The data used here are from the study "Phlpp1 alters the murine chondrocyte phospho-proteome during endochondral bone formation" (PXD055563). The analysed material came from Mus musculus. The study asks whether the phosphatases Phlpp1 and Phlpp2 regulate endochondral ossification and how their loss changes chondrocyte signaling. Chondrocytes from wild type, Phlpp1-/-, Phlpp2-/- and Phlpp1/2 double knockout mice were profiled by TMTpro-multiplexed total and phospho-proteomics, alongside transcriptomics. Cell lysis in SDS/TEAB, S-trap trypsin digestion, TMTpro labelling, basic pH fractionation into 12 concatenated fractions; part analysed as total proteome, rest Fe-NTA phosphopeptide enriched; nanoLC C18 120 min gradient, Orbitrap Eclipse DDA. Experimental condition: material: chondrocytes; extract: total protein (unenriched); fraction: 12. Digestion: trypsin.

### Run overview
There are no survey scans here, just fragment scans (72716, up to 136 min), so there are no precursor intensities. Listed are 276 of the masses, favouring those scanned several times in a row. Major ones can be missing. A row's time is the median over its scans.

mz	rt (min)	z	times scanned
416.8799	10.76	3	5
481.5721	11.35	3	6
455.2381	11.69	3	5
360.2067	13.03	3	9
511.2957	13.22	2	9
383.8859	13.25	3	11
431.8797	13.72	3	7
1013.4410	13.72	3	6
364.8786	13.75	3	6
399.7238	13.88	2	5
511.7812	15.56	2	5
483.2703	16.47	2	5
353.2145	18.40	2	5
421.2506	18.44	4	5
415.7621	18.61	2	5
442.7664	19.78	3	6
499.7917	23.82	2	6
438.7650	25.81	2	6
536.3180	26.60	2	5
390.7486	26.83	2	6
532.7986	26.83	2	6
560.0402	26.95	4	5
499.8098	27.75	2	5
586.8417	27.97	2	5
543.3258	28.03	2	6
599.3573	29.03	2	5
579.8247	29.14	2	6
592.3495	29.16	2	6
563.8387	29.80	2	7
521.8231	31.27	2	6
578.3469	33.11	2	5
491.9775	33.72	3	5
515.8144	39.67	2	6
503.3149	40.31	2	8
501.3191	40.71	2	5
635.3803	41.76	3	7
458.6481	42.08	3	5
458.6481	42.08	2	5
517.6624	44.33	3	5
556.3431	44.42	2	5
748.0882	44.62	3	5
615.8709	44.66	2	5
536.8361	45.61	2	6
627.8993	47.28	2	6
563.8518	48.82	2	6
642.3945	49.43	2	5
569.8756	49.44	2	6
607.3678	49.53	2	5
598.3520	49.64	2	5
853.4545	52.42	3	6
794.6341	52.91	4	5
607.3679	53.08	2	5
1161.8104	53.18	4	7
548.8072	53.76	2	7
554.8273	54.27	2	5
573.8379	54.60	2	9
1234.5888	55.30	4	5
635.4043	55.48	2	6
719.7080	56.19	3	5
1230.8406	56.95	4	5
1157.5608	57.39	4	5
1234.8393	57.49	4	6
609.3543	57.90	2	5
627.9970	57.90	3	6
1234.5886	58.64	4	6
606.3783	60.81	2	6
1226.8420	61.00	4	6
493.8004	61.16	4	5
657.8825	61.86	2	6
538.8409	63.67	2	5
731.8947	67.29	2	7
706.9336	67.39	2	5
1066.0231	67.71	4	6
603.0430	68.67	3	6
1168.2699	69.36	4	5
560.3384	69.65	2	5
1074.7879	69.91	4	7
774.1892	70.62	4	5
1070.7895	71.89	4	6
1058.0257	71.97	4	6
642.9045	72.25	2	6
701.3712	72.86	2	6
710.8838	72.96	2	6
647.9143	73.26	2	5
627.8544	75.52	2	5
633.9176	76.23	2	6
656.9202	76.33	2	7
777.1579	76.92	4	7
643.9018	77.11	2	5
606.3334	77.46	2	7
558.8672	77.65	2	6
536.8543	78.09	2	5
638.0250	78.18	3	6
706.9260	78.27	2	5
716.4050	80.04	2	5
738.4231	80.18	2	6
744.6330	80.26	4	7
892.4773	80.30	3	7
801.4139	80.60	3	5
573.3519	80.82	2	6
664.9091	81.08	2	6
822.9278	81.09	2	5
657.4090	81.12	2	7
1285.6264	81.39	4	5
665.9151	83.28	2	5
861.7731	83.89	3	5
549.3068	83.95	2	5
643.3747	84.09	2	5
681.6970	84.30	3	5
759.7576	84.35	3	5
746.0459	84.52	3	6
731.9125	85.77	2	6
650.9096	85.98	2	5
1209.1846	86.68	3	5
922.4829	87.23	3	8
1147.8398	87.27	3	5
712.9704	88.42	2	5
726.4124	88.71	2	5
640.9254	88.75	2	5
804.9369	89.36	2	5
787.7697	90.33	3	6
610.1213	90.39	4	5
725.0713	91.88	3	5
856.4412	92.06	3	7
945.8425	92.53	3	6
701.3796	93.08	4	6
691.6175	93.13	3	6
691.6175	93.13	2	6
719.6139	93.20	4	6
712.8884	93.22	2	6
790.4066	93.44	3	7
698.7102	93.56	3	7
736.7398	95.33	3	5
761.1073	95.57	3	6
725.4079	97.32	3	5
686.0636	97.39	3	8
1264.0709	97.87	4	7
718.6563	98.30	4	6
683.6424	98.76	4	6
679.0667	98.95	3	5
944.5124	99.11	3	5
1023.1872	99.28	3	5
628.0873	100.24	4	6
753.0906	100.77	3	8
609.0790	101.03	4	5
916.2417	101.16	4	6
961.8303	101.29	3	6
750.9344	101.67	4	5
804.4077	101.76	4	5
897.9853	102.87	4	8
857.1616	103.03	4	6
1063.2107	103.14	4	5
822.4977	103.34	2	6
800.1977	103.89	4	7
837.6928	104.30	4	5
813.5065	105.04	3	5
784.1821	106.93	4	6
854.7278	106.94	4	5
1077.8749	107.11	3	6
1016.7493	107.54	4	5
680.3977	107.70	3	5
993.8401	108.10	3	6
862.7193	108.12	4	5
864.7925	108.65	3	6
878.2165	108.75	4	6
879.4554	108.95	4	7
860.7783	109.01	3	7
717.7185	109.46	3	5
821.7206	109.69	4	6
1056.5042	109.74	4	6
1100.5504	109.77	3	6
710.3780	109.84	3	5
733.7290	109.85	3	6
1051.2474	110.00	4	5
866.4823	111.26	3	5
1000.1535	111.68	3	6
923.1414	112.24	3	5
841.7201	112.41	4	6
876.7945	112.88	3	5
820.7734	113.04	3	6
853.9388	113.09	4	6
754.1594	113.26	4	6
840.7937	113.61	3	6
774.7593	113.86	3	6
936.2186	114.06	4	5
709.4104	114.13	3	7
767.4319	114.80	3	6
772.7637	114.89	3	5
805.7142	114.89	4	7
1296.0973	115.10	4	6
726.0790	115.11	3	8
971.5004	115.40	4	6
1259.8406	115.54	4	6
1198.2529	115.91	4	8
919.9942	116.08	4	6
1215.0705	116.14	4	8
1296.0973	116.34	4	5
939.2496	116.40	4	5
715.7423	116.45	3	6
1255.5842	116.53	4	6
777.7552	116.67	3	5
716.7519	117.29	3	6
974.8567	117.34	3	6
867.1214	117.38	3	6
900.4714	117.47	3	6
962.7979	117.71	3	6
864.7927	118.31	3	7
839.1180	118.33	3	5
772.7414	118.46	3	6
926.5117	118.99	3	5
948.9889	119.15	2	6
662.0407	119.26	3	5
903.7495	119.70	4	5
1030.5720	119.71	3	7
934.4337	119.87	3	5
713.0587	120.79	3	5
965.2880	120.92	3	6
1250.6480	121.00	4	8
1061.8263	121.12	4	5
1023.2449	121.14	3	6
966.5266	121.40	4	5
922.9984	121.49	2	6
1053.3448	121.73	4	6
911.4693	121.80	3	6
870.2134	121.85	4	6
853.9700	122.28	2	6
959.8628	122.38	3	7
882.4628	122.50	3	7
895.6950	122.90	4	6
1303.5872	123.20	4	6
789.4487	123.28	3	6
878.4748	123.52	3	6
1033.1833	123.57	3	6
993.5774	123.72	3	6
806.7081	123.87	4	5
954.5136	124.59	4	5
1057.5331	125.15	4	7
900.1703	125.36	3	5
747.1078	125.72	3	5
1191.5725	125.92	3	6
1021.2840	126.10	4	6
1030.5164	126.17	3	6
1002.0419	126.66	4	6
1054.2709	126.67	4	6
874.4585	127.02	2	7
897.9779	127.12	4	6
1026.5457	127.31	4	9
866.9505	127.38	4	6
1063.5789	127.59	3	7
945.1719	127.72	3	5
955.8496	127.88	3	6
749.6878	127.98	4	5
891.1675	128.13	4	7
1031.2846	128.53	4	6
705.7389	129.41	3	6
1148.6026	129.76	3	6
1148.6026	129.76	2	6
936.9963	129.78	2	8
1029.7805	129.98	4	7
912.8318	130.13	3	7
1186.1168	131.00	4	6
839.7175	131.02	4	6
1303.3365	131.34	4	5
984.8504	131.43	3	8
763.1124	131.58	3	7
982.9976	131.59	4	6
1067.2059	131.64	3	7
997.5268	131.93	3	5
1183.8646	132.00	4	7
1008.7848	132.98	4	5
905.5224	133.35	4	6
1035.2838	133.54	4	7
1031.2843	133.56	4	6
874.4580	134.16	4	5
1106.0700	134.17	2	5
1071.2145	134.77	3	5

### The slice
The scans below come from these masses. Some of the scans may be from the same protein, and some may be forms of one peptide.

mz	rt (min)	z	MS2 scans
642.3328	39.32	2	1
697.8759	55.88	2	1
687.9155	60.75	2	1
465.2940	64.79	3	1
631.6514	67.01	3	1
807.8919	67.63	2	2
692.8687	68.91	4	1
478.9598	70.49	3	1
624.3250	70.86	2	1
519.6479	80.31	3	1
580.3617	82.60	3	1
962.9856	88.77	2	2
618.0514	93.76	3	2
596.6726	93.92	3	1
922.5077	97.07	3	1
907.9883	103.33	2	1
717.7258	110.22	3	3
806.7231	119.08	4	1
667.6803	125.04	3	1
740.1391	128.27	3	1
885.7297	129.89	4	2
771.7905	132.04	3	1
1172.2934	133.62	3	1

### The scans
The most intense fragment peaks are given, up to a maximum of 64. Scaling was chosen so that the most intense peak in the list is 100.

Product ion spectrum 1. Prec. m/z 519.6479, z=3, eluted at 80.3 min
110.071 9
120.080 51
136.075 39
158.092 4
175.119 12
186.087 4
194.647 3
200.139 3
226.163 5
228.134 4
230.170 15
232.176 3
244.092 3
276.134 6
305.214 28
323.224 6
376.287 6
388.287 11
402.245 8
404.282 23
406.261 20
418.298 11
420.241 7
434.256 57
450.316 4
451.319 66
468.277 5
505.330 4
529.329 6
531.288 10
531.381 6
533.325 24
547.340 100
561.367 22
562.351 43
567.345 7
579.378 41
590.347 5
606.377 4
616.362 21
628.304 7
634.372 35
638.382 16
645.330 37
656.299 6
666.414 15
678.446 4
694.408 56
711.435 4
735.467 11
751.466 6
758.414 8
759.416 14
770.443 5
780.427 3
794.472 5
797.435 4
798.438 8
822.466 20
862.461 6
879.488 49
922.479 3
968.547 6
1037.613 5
ID: [+304.2071]-ELFQGVQK[+304.2071]
How sure: 0.99
Peak identities: 120.080 -> F immonium | 158.092 -> int. QG-CO | 186.087 -> int. QG | 200.139 -> int. VQ-CO | 226.163 -> y1++ | 228.134 -> int. VQ | 276.134 -> int. FQ | 305.214 -> intact tag | 406.261 -> a1+ | 434.256 -> b1+ | 451.319 -> y1+ | 529.329 -> b2-H2O+ | 547.340 -> b2+ | 561.367 -> y2-H2O+ | 579.378 -> y2+ | 666.414 -> a3+ | 678.446 -> y3+ | 694.408 -> b3+ | 735.467 -> y4+ | 794.472 -> a4+ | 822.466 -> b4+ | 862.461 -> b5-NH3+ | 879.488 -> b5+

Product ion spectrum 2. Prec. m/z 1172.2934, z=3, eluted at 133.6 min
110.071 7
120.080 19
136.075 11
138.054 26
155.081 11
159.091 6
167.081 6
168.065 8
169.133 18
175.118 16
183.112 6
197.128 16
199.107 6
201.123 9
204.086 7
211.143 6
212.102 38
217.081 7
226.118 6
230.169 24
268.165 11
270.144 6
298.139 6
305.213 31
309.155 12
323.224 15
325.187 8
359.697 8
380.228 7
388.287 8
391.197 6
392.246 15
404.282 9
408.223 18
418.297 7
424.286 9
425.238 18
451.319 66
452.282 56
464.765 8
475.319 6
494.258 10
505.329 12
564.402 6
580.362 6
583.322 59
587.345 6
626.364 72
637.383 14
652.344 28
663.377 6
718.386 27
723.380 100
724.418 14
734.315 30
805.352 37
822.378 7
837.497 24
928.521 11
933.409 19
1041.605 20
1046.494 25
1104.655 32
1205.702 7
ID: [+304.2071]-FMC[+47.9847]AQLPNPVLDSISIIDTPGILSGEK[+304.2071]
How sure: 0.90
Peak identities: 120.080 -> F immonium | 268.165 -> int. PGI | 305.213 -> intact tag | 309.155 -> int. PNP | 325.187 -> int. LPN | 408.223 -> int. PNPV | 424.286 -> a1+ | 425.238 -> int. PVLD | 451.319 -> y1+ | 452.282 -> b1+ | 580.362 -> y2+ | 583.322 -> b2+ | 637.383 -> y3+ | 724.418 -> y4+ | 734.315 -> b3+ | 805.352 -> b4+ | 837.497 -> y5+ | 933.409 -> b5+ | 1046.494 -> b6+ | 1104.655 -> y8+ | 1205.702 -> y9+

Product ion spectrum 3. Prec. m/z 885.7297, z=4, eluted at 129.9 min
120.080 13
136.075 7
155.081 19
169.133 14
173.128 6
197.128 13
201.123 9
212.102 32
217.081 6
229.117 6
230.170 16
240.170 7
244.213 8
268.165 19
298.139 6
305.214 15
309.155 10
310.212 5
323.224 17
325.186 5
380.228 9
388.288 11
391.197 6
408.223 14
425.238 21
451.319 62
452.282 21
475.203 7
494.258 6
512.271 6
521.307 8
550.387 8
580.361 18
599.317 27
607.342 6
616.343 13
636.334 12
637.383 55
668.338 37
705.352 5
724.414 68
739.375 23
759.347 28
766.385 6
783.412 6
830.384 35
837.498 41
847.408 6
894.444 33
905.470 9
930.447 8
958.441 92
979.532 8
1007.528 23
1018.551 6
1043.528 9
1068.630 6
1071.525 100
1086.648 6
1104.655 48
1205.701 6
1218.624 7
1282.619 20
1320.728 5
Relative to scan 2, this peptide measures about 25.03 Da heavier. Recurring here: scan 2's b1+, y1+, y2+, y3+, y4+, y5+, y8+ and y9+. Shifted by that mass: scan 2's b3+ to 759.347, b4+ to 830.384, b5+ to 958.441, b6+ to 1071.525.
ID: [+304.2071]-FM[+15.9949]C[+57.0215]AQLPNPVLDSISIIDTPGILSGEK[+304.2071]
How sure: 0.99
Peak identities: 120.080 -> F immonium | 155.081 -> int. PG | 169.133 -> int. PV-CO | 173.128 -> int. SI-CO | 197.128 -> int. PV | 201.123 -> int. SI | 212.102 -> int. PN | 217.081 -> int. DT | 229.117 -> int. LD | 268.165 -> int. PGI | 305.214 -> intact tag | 309.155 -> int. PNP | 310.212 -> int. PVL | 325.186 -> int. LPN | 408.223 -> int. PNPV | 425.238 -> int. PVLD | 451.319 -> y1+ | 452.282 -> b1+ | 512.271 -> int. PVLDS | 521.307 -> int. PNPVL | 580.361 -> y2+ | 599.317 -> b2+ | 636.334 -> int. PNPVLD | 637.383 -> y3+ | 724.414 -> y4+ | 759.347 -> b3+ | 766.385 -> b4-CH4SO+ | 830.384 -> b4+ | 837.498 -> y5+ | 894.444 -> b5-CH4SO+ | 930.447 -> a5+ | 958.441 -> b5+ | 1007.528 -> b6-CH4SO+ | 1043.528 -> a6+ | 1071.525 -> b6+ | 1086.648 -> y8-H2O+ | 1104.655 -> y8+ | 1205.701 -> y9+ | 1218.624 -> b8-CH4SO+ | 1282.619 -> b8+ | 1320.728 -> y10+

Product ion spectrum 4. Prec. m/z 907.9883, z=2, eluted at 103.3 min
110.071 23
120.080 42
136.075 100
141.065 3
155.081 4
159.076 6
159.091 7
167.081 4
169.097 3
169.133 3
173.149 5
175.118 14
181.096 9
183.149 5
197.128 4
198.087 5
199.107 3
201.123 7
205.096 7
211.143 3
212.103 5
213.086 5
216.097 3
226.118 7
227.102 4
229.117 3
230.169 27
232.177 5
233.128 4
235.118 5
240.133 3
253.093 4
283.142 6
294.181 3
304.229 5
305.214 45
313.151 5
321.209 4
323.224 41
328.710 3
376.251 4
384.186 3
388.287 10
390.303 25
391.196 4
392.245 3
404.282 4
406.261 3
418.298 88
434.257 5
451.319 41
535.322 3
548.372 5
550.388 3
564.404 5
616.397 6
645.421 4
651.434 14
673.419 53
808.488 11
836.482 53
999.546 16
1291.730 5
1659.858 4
ID: unidentified

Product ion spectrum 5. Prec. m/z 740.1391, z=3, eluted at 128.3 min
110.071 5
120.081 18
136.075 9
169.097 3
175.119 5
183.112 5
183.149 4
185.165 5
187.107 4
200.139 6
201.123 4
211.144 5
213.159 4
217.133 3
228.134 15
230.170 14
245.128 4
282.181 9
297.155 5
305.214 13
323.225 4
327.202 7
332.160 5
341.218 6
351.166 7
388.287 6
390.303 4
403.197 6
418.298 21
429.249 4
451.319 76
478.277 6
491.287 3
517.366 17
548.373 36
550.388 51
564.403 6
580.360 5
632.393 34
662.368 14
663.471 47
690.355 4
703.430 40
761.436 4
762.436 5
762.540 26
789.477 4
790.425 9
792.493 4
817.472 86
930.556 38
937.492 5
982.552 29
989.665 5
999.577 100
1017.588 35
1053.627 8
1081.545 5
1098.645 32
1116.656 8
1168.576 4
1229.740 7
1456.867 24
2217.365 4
ID: [+304.2071]-IVDANLSVLNLVIVK[+304.2071]
How sure: 0.99
Peak identities: 169.097 -> int. SV-H2O | 183.112 -> int. LS-H2O | 185.165 -> int. VL-CO | 187.107 -> int. SV | 200.139 -> int. NL-CO | 201.123 -> int. LS | 213.159 -> int. VL | 228.134 -> int. NL | 305.214 -> intact tag | 327.202 -> int. VLN | 341.218 -> int. LNL | 390.303 -> a1+ | 418.298 -> b1+ | 451.319 -> y1+ | 517.366 -> b2+ | 550.388 -> y2+ | 632.393 -> b3+ | 663.471 -> y3+ | 703.430 -> b4+ | 762.540 -> y4+ | 789.477 -> a5+ | 817.472 -> b5+ | 930.556 -> b6+ | 989.665 -> y6+ | 999.577 -> b7-H2O+ | 1017.588 -> b7+ | 1098.645 -> b8-H2O+ | 1116.656 -> b8+ | 1229.740 -> b9+ | 1456.867 -> b11+

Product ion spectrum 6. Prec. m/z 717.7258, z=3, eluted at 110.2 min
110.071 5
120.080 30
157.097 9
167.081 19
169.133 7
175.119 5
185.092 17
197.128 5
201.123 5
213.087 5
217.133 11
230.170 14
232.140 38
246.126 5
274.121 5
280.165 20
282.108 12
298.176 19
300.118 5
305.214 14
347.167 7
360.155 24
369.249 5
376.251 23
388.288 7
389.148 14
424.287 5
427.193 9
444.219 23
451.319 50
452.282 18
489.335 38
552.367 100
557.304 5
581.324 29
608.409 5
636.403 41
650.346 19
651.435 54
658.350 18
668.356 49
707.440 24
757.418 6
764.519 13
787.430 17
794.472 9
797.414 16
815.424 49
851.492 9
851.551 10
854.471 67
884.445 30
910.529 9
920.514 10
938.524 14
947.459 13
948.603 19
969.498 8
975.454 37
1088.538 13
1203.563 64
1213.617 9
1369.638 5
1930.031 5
ID: [+304.2071]-FESFC[+57.0215]LDPSLVTK[+304.2071]
How sure: 0.99
Peak identities: 120.080 -> F immonium | 157.097 -> int. PS-CO | 167.081 -> int. PS-H2O | 185.092 -> int. PS | 201.123 -> int. SL | 213.087 -> int. DP | 246.126 -> int. C[+57.0215]L-CO | 274.121 -> int. C[+57.0215]L | 280.165 -> int. PSL-H2O | 282.108 -> int. DPS-H2O | 298.176 -> int. PSL | 300.118 -> int. DPS | 305.214 -> intact tag | 389.148 -> int. C[+57.0215]LD | 424.287 -> a1+ | 451.319 -> y1+ | 452.282 -> b1+ | 552.367 -> y2+ | 581.324 -> b2+ | 650.346 -> b3-H2O+ | 651.435 -> y3+ | 668.356 -> b3+ | 764.519 -> y4+ | 787.430 -> a4+ | 797.414 -> b4-H2O+ | 815.424 -> b4+ | 851.551 -> y5+ | 947.459 -> a5+ | 948.603 -> y6+ | 975.454 -> b5+ | 1088.538 -> b6+ | 1203.563 -> b7+ | 1369.638 -> b9-H2O+
Another precursor seems to contribute: [+304.2071]-AIFASGSPFDPVTLPDGR, charge 3, m/z 717.72; its peaks: 175.119 -> y1+ | 232.140 -> y2+ | 347.167 -> y3+ | 444.219 -> y4+ | 489.335 -> b2+ | 557.304 -> y5+ | 636.403 -> b3+ | 658.350 -> y6+ | 707.440 -> b4+ | 757.418 -> y7+ | 794.472 -> b5+ | 851.492 -> b6+ | 854.471 -> y8+ | 938.524 -> b7+ | 969.498 -> y9+ | 1213.617 -> y11+

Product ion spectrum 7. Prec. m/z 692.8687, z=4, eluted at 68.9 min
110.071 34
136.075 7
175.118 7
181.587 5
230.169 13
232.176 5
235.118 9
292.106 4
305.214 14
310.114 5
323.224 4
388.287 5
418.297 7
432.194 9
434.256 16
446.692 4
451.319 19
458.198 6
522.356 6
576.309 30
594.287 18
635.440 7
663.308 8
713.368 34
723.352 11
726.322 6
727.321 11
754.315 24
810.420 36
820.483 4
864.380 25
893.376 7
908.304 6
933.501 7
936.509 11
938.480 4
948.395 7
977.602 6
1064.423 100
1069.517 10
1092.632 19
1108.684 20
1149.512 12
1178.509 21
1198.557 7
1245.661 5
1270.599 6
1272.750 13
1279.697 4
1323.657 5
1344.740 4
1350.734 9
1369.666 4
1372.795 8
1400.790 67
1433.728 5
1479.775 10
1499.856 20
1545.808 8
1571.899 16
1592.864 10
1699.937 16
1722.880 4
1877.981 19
ID: [+304.2071]-IK[+304.2071]EEYEVAEMGAPHGSASVR
How sure: 0.99
Peak identities: 110.071 -> H immonium | 136.075 -> Y immonium | 175.118 -> y1+ | 305.214 -> intact tag | 418.297 -> b1+ | 576.309 -> y6+ | 713.368 -> y7+ | 810.420 -> y8+ | 938.480 -> y10+ | 1069.517 -> y11+ | 1108.684 -> b4+ | 1198.557 -> y12+ | 1372.795 -> a6+ | 1400.790 -> b6+ | 1499.856 -> b7+ | 1699.937 -> b9+

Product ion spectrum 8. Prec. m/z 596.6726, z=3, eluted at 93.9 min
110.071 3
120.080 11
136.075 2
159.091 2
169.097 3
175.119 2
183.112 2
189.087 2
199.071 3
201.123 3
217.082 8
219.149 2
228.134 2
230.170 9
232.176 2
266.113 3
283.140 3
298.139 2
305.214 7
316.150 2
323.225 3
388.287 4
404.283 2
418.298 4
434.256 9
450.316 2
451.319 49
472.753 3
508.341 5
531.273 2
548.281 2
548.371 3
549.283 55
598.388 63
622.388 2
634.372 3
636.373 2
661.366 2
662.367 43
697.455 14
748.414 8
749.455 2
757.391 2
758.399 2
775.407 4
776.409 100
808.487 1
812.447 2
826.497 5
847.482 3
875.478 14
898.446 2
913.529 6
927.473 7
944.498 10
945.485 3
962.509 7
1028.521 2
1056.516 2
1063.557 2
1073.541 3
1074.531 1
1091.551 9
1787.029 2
ID: [+304.2071]-EDLNVSEVFK[+304.2071]
How sure: 0.99
Peak identities: 120.080 -> F immonium | 189.087 -> int. SE-CO | 199.071 -> int. SE-H2O | 217.082 -> int. SE | 228.134 -> int. LN | 298.139 -> int. VSE-H2O | 305.214 -> intact tag | 316.150 -> int. VSE | 434.256 -> b1+ | 451.319 -> y1+ | 531.273 -> b2-H2O+ | 549.283 -> b2+ | 598.388 -> y2+ | 634.372 -> a3+ | 662.367 -> b3+ | 697.455 -> y3+ | 748.414 -> a4+ | 758.399 -> b4-H2O+ | 776.409 -> b4+ | 808.487 -> y4-H2O+ | 826.497 -> y4+ | 847.482 -> a5+ | 875.478 -> b5+ | 913.529 -> y5+ | 944.498 -> b6-H2O+ | 945.485 -> b6-NH3+ | 962.509 -> b6+ | 1063.557 -> a7+ | 1073.541 -> b7-H2O+ | 1074.531 -> b7-NH3+ | 1091.551 -> b7+

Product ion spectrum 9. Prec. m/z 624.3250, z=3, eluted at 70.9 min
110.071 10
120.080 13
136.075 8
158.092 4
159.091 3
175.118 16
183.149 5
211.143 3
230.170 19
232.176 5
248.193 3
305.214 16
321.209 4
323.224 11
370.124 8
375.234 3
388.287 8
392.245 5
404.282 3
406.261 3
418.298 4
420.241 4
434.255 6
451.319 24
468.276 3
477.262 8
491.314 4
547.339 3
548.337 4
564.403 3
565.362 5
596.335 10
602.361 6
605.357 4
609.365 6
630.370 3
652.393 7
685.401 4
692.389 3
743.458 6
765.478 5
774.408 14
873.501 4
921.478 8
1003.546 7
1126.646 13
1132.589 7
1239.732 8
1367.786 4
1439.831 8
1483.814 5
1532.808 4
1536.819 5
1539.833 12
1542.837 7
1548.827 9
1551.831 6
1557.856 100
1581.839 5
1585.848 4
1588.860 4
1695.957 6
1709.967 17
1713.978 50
ID: [+304.2071]-SVGGSGGGSFGDNLVTR
How sure: 0.90
Peak identities: 120.080 -> F immonium | 158.092 -> y1-NH3+ | 175.118 -> y1+ | 305.214 -> intact tag | 375.234 -> y3+ | 392.245 -> b1+ | 491.314 -> b2+ | 548.337 -> b3+ | 602.361 -> y5+ | 605.357 -> b4+ | 692.389 -> b5+ | 774.408 -> y7+ | 921.478 -> y8+

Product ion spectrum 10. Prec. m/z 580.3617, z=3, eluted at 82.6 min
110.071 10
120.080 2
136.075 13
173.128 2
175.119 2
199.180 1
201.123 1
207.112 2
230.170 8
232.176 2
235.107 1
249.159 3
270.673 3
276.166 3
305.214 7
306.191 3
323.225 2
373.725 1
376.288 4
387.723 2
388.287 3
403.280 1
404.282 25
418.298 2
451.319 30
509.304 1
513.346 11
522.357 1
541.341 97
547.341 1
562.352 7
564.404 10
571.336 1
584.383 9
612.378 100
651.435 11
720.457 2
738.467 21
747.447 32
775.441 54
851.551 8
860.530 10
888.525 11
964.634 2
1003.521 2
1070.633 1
ID: [+304.2071]-VHAYIISSLK[+304.2071]
How sure: 0.99
Peak identities: 110.071 -> H immonium | 136.075 -> Y immonium | 173.128 -> int. IS-CO | 201.123 -> int. IS | 207.112 -> int. AY-CO | 235.107 -> int. AY | 305.214 -> intact tag | 376.288 -> a1+ | 404.282 -> b1+ | 451.319 -> y1+ | 513.346 -> a2+ | 541.341 -> b2+ | 564.404 -> y2+ | 584.383 -> a3+ | 612.378 -> b3+ | 651.435 -> y3+ | 720.457 -> y4-H2O+ | 738.467 -> y4+ | 747.447 -> a4+ | 775.441 -> b4+ | 851.551 -> y5+ | 860.530 -> a5+ | 888.525 -> b5+ | 964.634 -> y6+ | 1070.633 -> b7-H2O+

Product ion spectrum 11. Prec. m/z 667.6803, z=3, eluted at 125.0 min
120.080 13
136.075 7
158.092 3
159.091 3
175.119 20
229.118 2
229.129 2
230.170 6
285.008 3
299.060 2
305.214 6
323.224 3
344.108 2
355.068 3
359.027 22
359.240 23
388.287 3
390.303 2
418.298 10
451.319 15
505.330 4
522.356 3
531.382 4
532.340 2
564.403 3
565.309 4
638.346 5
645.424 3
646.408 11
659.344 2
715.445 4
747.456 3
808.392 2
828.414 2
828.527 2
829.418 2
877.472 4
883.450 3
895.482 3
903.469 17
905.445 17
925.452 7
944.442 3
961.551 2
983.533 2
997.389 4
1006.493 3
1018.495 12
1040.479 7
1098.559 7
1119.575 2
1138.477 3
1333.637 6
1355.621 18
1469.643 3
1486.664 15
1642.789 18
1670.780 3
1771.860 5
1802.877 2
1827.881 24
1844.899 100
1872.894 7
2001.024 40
ID: unassigned

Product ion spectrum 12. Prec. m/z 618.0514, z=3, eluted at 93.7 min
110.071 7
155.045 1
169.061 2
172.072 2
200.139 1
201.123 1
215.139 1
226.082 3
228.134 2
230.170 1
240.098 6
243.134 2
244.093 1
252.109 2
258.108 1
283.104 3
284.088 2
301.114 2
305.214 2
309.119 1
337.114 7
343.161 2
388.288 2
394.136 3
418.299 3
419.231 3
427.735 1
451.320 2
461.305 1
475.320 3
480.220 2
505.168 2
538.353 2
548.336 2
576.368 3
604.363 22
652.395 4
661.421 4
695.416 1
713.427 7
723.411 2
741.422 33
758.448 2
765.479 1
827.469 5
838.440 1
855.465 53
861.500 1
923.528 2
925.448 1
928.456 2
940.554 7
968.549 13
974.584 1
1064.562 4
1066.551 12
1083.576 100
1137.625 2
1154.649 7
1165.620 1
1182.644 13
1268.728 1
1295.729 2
ID: LK[+304.2071]DLEALLNSK[+304.2071]
How sure: 0.85
Also possible: anything else, 0.15
Peak identities: 305.214 -> intact tag | 451.320 -> y1+ | 538.353 -> y2+ | 652.395 -> y3+ | 661.421 -> b3+ | 765.479 -> y4+ | 974.584 -> b6+

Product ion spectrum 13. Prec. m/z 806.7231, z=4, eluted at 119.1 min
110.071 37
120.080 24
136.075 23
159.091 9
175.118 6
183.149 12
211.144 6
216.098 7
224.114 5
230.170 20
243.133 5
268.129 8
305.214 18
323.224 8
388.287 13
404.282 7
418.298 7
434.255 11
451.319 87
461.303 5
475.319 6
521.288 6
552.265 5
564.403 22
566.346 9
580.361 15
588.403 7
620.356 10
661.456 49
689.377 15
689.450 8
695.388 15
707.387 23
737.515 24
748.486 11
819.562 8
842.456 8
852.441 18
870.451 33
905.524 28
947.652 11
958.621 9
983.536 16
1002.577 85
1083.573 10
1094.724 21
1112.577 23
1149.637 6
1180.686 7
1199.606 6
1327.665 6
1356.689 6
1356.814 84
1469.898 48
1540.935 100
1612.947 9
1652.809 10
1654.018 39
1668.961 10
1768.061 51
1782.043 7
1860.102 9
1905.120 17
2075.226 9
ID: [+304.2071]-K[+304.2071]PLFFDLALNHVAFPPLEDK[+304.2071]
How sure: 0.99
Peak identities: 110.071 -> H immonium | 120.080 -> F immonium | 183.149 -> int. PL-CO | 211.144 -> int. PL | 243.133 -> int. LE | 305.214 -> intact tag | 451.319 -> y1+ | 552.265 -> int. PPLED | 566.346 -> y2+ | 695.388 -> y3+ | 737.515 -> b1+ | 905.524 -> y5+ | 947.652 -> b3+ | 983.536 -> y15-NH3++ | 1002.577 -> y6+ | 1094.724 -> b4+ | 1149.637 -> y7+ | 1356.814 -> b6+ | 1469.898 -> b7+ | 1540.935 -> b8+ | 1654.018 -> b9+ | 1768.061 -> b10+ | 1905.120 -> b11+ | 2075.226 -> b13+

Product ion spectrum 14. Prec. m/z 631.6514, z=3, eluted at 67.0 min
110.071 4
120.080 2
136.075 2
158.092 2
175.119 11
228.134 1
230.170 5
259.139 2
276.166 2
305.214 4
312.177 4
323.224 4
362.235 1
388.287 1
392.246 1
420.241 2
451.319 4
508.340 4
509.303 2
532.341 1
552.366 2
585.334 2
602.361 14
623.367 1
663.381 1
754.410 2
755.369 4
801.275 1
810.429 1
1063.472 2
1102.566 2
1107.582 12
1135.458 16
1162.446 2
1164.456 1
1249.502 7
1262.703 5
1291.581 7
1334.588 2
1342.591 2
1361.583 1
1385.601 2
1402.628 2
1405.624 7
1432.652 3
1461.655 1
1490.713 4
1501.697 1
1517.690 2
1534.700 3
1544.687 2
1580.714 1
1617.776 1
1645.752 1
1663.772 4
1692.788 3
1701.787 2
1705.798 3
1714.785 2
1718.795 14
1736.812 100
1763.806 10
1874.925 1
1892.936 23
ID: [+304.2071]-SVGGSGGGSFGDNLVTR, carrying a sodium ion in place of a proton (+21.982 Da) at an undetermined site
How sure: 0.40
Also possible: anything else, 0.60
Peak identities: 120.080 -> F immonium | 158.092 -> y1-NH3+ | 175.119 -> y1+ | 259.139 -> y2-NH3+ | 276.166 -> y2+ | 305.214 -> intact tag | 392.246 -> b1+ | 585.334 -> y5-NH3+ | 602.361 -> y5+ | 1291.581 -> b12+ | 1385.601 -> y15-NH3+ | 1402.628 -> y15+ | 1405.624 -> b13+ | 1501.697 -> y16+ | 1617.776 -> b15+ | 1701.787 -> b16-NH3+ | 1892.936 -> p+

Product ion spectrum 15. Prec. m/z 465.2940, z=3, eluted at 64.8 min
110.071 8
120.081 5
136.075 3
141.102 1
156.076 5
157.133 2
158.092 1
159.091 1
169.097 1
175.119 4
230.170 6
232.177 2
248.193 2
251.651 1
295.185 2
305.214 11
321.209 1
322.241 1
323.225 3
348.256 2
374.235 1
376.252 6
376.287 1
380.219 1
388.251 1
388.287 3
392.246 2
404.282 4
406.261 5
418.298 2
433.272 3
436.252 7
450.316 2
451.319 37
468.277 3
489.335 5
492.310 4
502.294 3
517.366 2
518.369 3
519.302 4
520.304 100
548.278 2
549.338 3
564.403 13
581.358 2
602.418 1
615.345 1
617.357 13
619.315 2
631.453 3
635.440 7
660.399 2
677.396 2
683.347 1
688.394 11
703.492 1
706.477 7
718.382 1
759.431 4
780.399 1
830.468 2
ID: [+304.2071]-TNPAAALK[+304.2071]
How sure: 0.99
Peak identities: 141.102 -> int. PA-CO | 169.097 -> int. PA | 305.214 -> intact tag | 406.261 -> b1+ | 451.319 -> y1+ | 492.310 -> a2+ | 502.294 -> b2-H2O+ | 520.304 -> b2+ | 564.403 -> y2+ | 617.357 -> b3+ | 635.440 -> y3+ | 660.399 -> a4+ | 688.394 -> b4+ | 706.477 -> y4+ | 759.431 -> b5+ | 830.468 -> b6+

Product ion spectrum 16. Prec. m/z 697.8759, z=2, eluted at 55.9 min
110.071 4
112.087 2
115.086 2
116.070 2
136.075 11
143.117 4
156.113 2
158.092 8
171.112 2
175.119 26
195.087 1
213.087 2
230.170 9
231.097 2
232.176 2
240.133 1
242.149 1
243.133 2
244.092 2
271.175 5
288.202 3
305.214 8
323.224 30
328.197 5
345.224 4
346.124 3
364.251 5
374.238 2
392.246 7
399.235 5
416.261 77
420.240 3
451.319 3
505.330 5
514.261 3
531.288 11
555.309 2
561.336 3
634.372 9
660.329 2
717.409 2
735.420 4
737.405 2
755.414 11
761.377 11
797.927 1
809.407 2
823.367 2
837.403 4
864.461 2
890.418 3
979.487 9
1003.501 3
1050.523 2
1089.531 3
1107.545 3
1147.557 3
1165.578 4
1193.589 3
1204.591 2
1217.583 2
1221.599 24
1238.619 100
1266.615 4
ID: [+304.2071]-SLETEN[+0.9840]AGLR
How sure: 0.99
Peak identities: 112.087 -> R-NH3 immonium | 143.117 -> int. GL-CO | 158.092 -> y1-NH3+ | 171.112 -> int. GL | 175.119 -> y1+ | 213.087 -> int. ET-H2O | 231.097 -> int. ET | 242.149 -> int. AGL | 243.133 -> int. LE | 244.092 -> int. N[+0.9840]AG | 271.175 -> y2-NH3+ | 288.202 -> y2+ | 305.214 -> intact tag | 328.197 -> y3-NH3+ | 345.224 -> y3+ | 346.124 -> int. TEN[+0.9840] | 364.251 -> a1+ | 392.246 -> b1+ | 399.235 -> y4-NH3+ | 416.261 -> y4+ | 505.330 -> b2+ | 514.261 -> y5-NH3+ | 531.288 -> y5+ | 634.372 -> b3+ | 660.329 -> y6+ | 717.409 -> b4-H2O+ | 735.420 -> b4+ | 761.377 -> y7+ | 864.461 -> b5+ | 890.418 -> y8+ | 979.487 -> b6+ | 1003.501 -> y9+ | 1050.523 -> b7+ | 1089.531 -> b8-H2O+ | 1107.545 -> b8+

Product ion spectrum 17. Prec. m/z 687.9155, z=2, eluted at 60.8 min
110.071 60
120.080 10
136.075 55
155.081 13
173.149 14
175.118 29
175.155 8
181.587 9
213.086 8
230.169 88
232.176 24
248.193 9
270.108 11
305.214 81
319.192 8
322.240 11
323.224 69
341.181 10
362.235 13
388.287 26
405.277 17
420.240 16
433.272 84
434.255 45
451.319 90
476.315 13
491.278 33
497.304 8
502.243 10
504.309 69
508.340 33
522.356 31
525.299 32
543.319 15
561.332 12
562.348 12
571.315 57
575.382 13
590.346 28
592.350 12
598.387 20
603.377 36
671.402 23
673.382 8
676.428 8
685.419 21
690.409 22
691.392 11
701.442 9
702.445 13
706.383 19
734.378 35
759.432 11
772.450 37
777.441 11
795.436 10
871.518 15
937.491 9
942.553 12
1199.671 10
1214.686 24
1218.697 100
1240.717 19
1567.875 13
ID: [+304.2071]-QAVSSFK[+304.2071]
How sure: 0.99
Peak identities: 120.080 -> F immonium | 305.214 -> intact tag | 405.277 -> a1+ | 433.272 -> b1+ | 451.319 -> y1+ | 476.315 -> a2+ | 504.309 -> b2+ | 575.382 -> a3+ | 598.387 -> y2+ | 603.377 -> b3+ | 673.382 -> b4-NH3+ | 685.419 -> y3+ | 690.409 -> b4+ | 759.432 -> b5-H2O+ | 772.450 -> y4+ | 777.441 -> b5+ | 871.518 -> y5+ | 942.553 -> y6+

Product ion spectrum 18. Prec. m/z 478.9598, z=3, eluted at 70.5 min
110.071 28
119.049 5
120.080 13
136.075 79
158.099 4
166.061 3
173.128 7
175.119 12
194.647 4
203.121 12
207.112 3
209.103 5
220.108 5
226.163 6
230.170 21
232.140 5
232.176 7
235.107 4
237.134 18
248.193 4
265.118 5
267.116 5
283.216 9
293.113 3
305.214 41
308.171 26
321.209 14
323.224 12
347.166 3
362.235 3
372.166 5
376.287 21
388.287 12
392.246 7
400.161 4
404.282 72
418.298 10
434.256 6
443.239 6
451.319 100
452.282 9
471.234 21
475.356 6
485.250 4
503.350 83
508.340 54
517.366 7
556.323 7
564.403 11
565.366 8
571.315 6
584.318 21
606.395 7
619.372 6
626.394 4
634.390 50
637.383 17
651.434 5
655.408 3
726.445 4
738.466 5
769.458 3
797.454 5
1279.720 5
Compared with scan 10, this peptide measures about 304.21 Da lighter. The peaks in common include scan 10's y1+, y2+, y3+ and y4+. Moved by the same mass: that scan's b2+ to 237.134, b3+ to 308.171, b4+ to 471.234, b5+ to 584.318.
ID: VHAYIISSLK[+304.2071]
How sure: 0.99
Peak identities: 110.071 -> H immonium | 136.075 -> Y immonium | 226.163 -> y1++ | 237.134 -> b2+ | 305.214 -> intact tag | 308.171 -> b3+ | 372.166 -> int. HAY | 443.239 -> a4+ | 451.319 -> y1+ | 471.234 -> b4+ | 485.250 -> int. HAYI | 556.323 -> a5+ | 564.403 -> y2+ | 584.318 -> b5+ | 651.434 -> y3+ | 738.466 -> y4+

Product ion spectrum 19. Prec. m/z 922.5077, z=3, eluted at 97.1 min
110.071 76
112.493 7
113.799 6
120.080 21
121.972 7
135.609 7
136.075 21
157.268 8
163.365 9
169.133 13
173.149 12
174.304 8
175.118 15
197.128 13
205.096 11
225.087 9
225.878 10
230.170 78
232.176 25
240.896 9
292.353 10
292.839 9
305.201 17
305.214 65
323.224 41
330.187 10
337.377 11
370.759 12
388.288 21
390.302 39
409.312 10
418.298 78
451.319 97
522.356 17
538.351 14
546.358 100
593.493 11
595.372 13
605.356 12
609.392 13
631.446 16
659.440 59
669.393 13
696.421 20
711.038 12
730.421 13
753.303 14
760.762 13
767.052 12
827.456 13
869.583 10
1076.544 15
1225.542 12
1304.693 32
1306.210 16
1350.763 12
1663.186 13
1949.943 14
ID: [+304.2071]-LQIPEEEREPVEAIMTGSK[+304.2071] via the M+1 peak
How sure: 0.90
Peak identities: 305.214 -> intact tag | 390.302 -> a1+ | 418.298 -> b1+ | 451.319 -> y1+ | 538.351 -> y2+ | 546.358 -> b2+ | 595.372 -> y3+ | 631.446 -> a3+ | 659.440 -> b3+ | 696.421 -> y4+ | 827.456 -> y5+

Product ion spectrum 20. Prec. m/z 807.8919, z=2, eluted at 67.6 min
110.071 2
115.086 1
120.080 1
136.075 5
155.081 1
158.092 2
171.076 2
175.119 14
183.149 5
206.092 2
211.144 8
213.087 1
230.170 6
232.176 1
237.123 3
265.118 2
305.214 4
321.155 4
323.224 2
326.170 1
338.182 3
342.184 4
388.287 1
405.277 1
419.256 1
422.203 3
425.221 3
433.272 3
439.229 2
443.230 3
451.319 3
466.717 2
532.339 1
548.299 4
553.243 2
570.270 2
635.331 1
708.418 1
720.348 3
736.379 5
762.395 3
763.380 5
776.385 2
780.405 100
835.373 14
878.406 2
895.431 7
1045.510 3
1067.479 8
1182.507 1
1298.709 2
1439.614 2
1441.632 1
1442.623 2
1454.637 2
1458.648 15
ID: [+304.2071]-QN[+0.9840]GDDPLMTYR
How sure: 0.99
Peak identities: 136.075 -> Y immonium | 158.092 -> y1-NH3+ | 175.119 -> y1+ | 183.149 -> int. PL-CO | 211.144 -> int. PL | 213.087 -> int. DP | 237.123 -> int. TY-CO | 265.118 -> int. TY | 305.214 -> intact tag | 321.155 -> y2-NH3+ | 326.170 -> int. DPL | 338.182 -> y2+ | 342.184 -> y5++ | 405.277 -> a1+ | 422.203 -> y3-NH3+ | 433.272 -> b1+ | 439.229 -> y3+ | 443.230 -> int. PLMT | 548.299 -> b2+ | 553.243 -> y4-NH3+ | 570.270 -> y4+ | 720.348 -> b4+ | 762.395 -> y6-H2O+ | 763.380 -> y6-NH3+ | 780.405 -> y6+ | 835.373 -> b5+ | 878.406 -> y7-NH3+ | 895.431 -> y7+ | 1045.510 -> b7+ | 1067.479 -> y9+ | 1182.507 -> y10+

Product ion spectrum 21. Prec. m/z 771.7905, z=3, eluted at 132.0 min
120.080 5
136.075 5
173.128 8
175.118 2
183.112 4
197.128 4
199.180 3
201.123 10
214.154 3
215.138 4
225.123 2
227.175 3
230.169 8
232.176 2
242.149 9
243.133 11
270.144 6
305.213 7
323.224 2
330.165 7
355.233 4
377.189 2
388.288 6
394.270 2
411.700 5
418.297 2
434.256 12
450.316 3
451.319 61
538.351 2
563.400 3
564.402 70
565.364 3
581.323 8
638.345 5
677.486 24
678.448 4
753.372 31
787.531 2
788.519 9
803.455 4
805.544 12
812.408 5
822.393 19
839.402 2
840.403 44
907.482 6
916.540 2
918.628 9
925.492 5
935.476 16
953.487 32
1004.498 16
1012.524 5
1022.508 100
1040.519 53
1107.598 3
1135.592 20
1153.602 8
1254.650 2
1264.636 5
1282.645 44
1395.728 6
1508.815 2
ID: [+304.2071]-EFGDSLSLEILQIIK[+304.2071]
How sure: 0.99
Peak identities: 120.080 -> F immonium | 173.128 -> int. SL-CO | 183.112 -> int. SL-H2O | 199.180 -> int. IL-CO | 201.123 -> int. SL | 214.154 -> int. LQ-CO | 215.138 -> int. LE-CO | 225.123 -> int. LE-H2O | 227.175 -> int. IL | 242.149 -> int. LQ | 243.133 -> int. LE | 305.213 -> intact tag | 330.165 -> int. SLE | 355.233 -> int. ILQ | 434.256 -> b1+ | 451.319 -> y1+ | 564.402 -> y2+ | 581.323 -> b2+ | 638.345 -> b3+ | 677.486 -> y3+ | 753.372 -> b4+ | 787.531 -> y4-H2O+ | 788.519 -> y4-NH3+ | 805.544 -> y4+ | 812.408 -> a5+ | 822.393 -> b5-H2O+ | 840.403 -> b5+ | 918.628 -> y5+ | 925.492 -> a6+ | 935.476 -> b6-H2O+ | 953.487 -> b6+ | 1012.524 -> a7+ | 1022.508 -> b7-H2O+ | 1040.519 -> b7+ | 1135.592 -> b8-H2O+ | 1153.602 -> b8+ | 1254.650 -> a9+ | 1264.636 -> b9-H2O+ | 1282.645 -> b9+ | 1395.728 -> b10+ | 1508.815 -> b11+

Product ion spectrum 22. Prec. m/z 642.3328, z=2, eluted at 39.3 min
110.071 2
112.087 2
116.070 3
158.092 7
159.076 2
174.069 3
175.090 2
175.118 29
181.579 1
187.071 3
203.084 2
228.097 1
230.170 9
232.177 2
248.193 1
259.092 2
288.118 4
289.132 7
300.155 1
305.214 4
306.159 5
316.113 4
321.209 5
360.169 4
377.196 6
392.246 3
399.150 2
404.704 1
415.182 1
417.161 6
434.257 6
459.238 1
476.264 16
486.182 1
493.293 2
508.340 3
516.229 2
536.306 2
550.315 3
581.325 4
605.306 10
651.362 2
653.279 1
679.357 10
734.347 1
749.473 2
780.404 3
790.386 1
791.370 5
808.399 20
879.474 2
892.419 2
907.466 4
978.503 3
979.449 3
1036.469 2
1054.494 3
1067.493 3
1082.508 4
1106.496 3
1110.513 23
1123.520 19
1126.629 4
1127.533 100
ID: [+304.2071]-STGEEVAMR
How sure: 0.99
Peak identities: 112.087 -> R-NH3 immonium | 158.092 -> y1-NH3+ | 175.118 -> y1+ | 288.118 -> int. TGE | 289.132 -> y2-NH3+ | 300.155 -> int. EVA | 305.214 -> intact tag | 306.159 -> y2+ | 316.113 -> int. GEE | 360.169 -> y3-NH3+ | 377.196 -> y3+ | 392.246 -> b1+ | 415.182 -> int. GEEV | 417.161 -> int. TGEE | 459.238 -> y4-NH3+ | 476.264 -> y4+ | 493.293 -> b2+ | 550.315 -> b3+ | 605.306 -> y5+ | 651.362 -> a4+ | 679.357 -> b4+ | 734.347 -> y6+ | 780.404 -> a5+ | 790.386 -> b5-H2O+ | 791.370 -> y7+ | 808.399 -> b5+ | 879.474 -> a6+ | 892.419 -> y8+ | 907.466 -> b6+ | 978.503 -> b7+

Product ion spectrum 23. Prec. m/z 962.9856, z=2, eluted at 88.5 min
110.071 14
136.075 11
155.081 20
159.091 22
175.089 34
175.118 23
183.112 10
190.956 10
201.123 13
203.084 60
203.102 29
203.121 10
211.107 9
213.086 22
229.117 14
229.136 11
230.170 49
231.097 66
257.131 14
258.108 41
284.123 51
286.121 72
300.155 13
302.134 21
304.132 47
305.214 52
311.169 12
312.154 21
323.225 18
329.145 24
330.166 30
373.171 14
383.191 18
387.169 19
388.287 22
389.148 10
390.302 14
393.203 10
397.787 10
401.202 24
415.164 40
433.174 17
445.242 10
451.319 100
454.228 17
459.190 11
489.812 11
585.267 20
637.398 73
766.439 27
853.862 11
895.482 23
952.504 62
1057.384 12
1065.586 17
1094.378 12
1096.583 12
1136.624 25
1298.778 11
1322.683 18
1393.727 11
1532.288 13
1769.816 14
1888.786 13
ID: MATEVAADALGEEWK[+304.2071]
How sure: 0.99
Peak identities: 159.091 -> W immonium | 175.089 -> a2+ | 201.123 -> int. EV-CO | 203.084 -> b2+ | 203.102 -> int. TE-CO | 211.107 -> int. EV-H2O | 213.086 -> int. TE-H2O | 229.117 -> int. EV | 231.097 -> int. TE | 258.108 -> int. AAD | 284.123 -> int. ATE-H2O | 286.121 -> b3-H2O+ | 300.155 -> int. EVA | 302.134 -> int. ATE | 304.132 -> b3+ | 305.214 -> intact tag | 312.154 -> int. TEV-H2O | 329.145 -> int. AADA | 330.166 -> int. TEV | 401.202 -> int. ATEV | 415.164 -> b4-H2O+ | 433.174 -> b4+ | 451.319 -> y1+ | 585.267 -> b6-H2O+ | 637.398 -> y2+ | 766.439 -> y3+ | 895.482 -> y4+ | 952.504 -> y5+ | 1065.586 -> y6+ | 1136.624 -> y7+ | 1322.683 -> y9+ | 1393.727 -> y10+

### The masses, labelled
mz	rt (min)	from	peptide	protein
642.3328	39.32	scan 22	[+304.2071]-STGEEVAMR	Lmna
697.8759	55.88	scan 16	[+304.2071]-SLETEN[+0.9840]AGLR	Lmna
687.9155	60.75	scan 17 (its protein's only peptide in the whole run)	[+304.2071]-QAVSSFK[+304.2071]	Dym (rests on one peptide)
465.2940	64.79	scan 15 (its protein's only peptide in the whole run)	[+304.2071]-TNPAAALK[+304.2071]	Ppm1f (rests on one peptide)
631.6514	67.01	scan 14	[+304.2071]-SVGGSGGGSFGDNLVTR with a sodium ion in place of a proton (+21.982 Da) (unlocalised) (only a guess)	Lmna, if the peptide is right
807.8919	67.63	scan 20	[+304.2071]-QN[+0.9840]GDDPLMTYR	Lmna
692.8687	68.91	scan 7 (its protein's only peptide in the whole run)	[+304.2071]-IK[+304.2071]EEYEVAEMGAPHGSASVR	Ifitm3 (rests on one peptide)
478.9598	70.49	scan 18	VHAYIISSLK[+304.2071]	Ehd1 (or a close relative)
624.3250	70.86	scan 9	[+304.2071]-SVGGSGGGSFGDNLVTR	Lmna
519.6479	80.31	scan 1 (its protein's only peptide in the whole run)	[+304.2071]-ELFQGVQK[+304.2071]	Prc1 (rests on one peptide)
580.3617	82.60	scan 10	[+304.2071]-VHAYIISSLK[+304.2071]	Ehd1 (or a close relative)
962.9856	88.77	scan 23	MATEVAADALGEEWK[+304.2071]	Rps6
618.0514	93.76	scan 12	LK[+304.2071]DLEALLNSK[+304.2071]	Lmna
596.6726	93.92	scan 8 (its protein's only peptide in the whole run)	[+304.2071]-EDLNVSEVFK[+304.2071]	Rab23 (rests on one peptide)
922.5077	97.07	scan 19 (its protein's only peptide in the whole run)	[+304.2071]-LQIPEEEREPVEAIMTGSK[+304.2071] via the M+1 peak	Prc1 (rests on one peptide)
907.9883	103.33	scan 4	unassigned	-
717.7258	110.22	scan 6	[+304.2071]-FESFC[+57.0215]LDPSLVTK[+304.2071]	Srp68
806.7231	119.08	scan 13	[+304.2071]-K[+304.2071]PLFFDLALNHVAFPPLEDK[+304.2071]	Srp68
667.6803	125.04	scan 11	unassigned	-
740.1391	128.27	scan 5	[+304.2071]-IVDANLSVLNLVIVK[+304.2071]	Rps6
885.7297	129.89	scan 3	[+304.2071]-FM[+15.9949]C[+57.0215]AQLPNPVLDSISIIDTPGILSGEK[+304.2071]	Ehd1
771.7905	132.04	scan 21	[+304.2071]-EFGDSLSLEILQIIK[+304.2071]	Srp68
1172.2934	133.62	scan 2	[+304.2071]-FMC[+47.9847]AQLPNPVLDSISIIDTPGILSGEK[+304.2071]	Ehd1

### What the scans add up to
- Scans 1 and 19: 2 peptides of Protein regulator of cytokinesis 1 (Prc1, Q99K43). These scans cover residues 250-268 and 350-357 of its 603 residues.
- Scans 2, 3, 10 and 18: 2 peptides of EH domain-containing protein 1 (Ehd1, Q9WVK4). These scans cover residues 136-162 and 306-315 of its 534 residues. 1 of the peptides could also come from a close relative.
- Scans 5 and 23: 2 peptides of Small ribosomal subunit protein eS6 (Rps6, P62754). These scans cover residues 32-46 and 101-115 of its 249 residues.
- Scans 6, 13 and 21: 3 peptides of Signal recognition particle subunit SRP68 (Srp68, Q8BMA6). These scans cover residues 52-66, 556-568 and 585-604 of its 625 residues.
- Scans 9, 12, 16, 20 and 22: 5 peptides of Prelamin-A/C (Lmna, P48678). These scans cover residues 51-60, 134-144, 472-482, 533-541 and 629-645 of its 665 residues. Scan 14 may belong here too.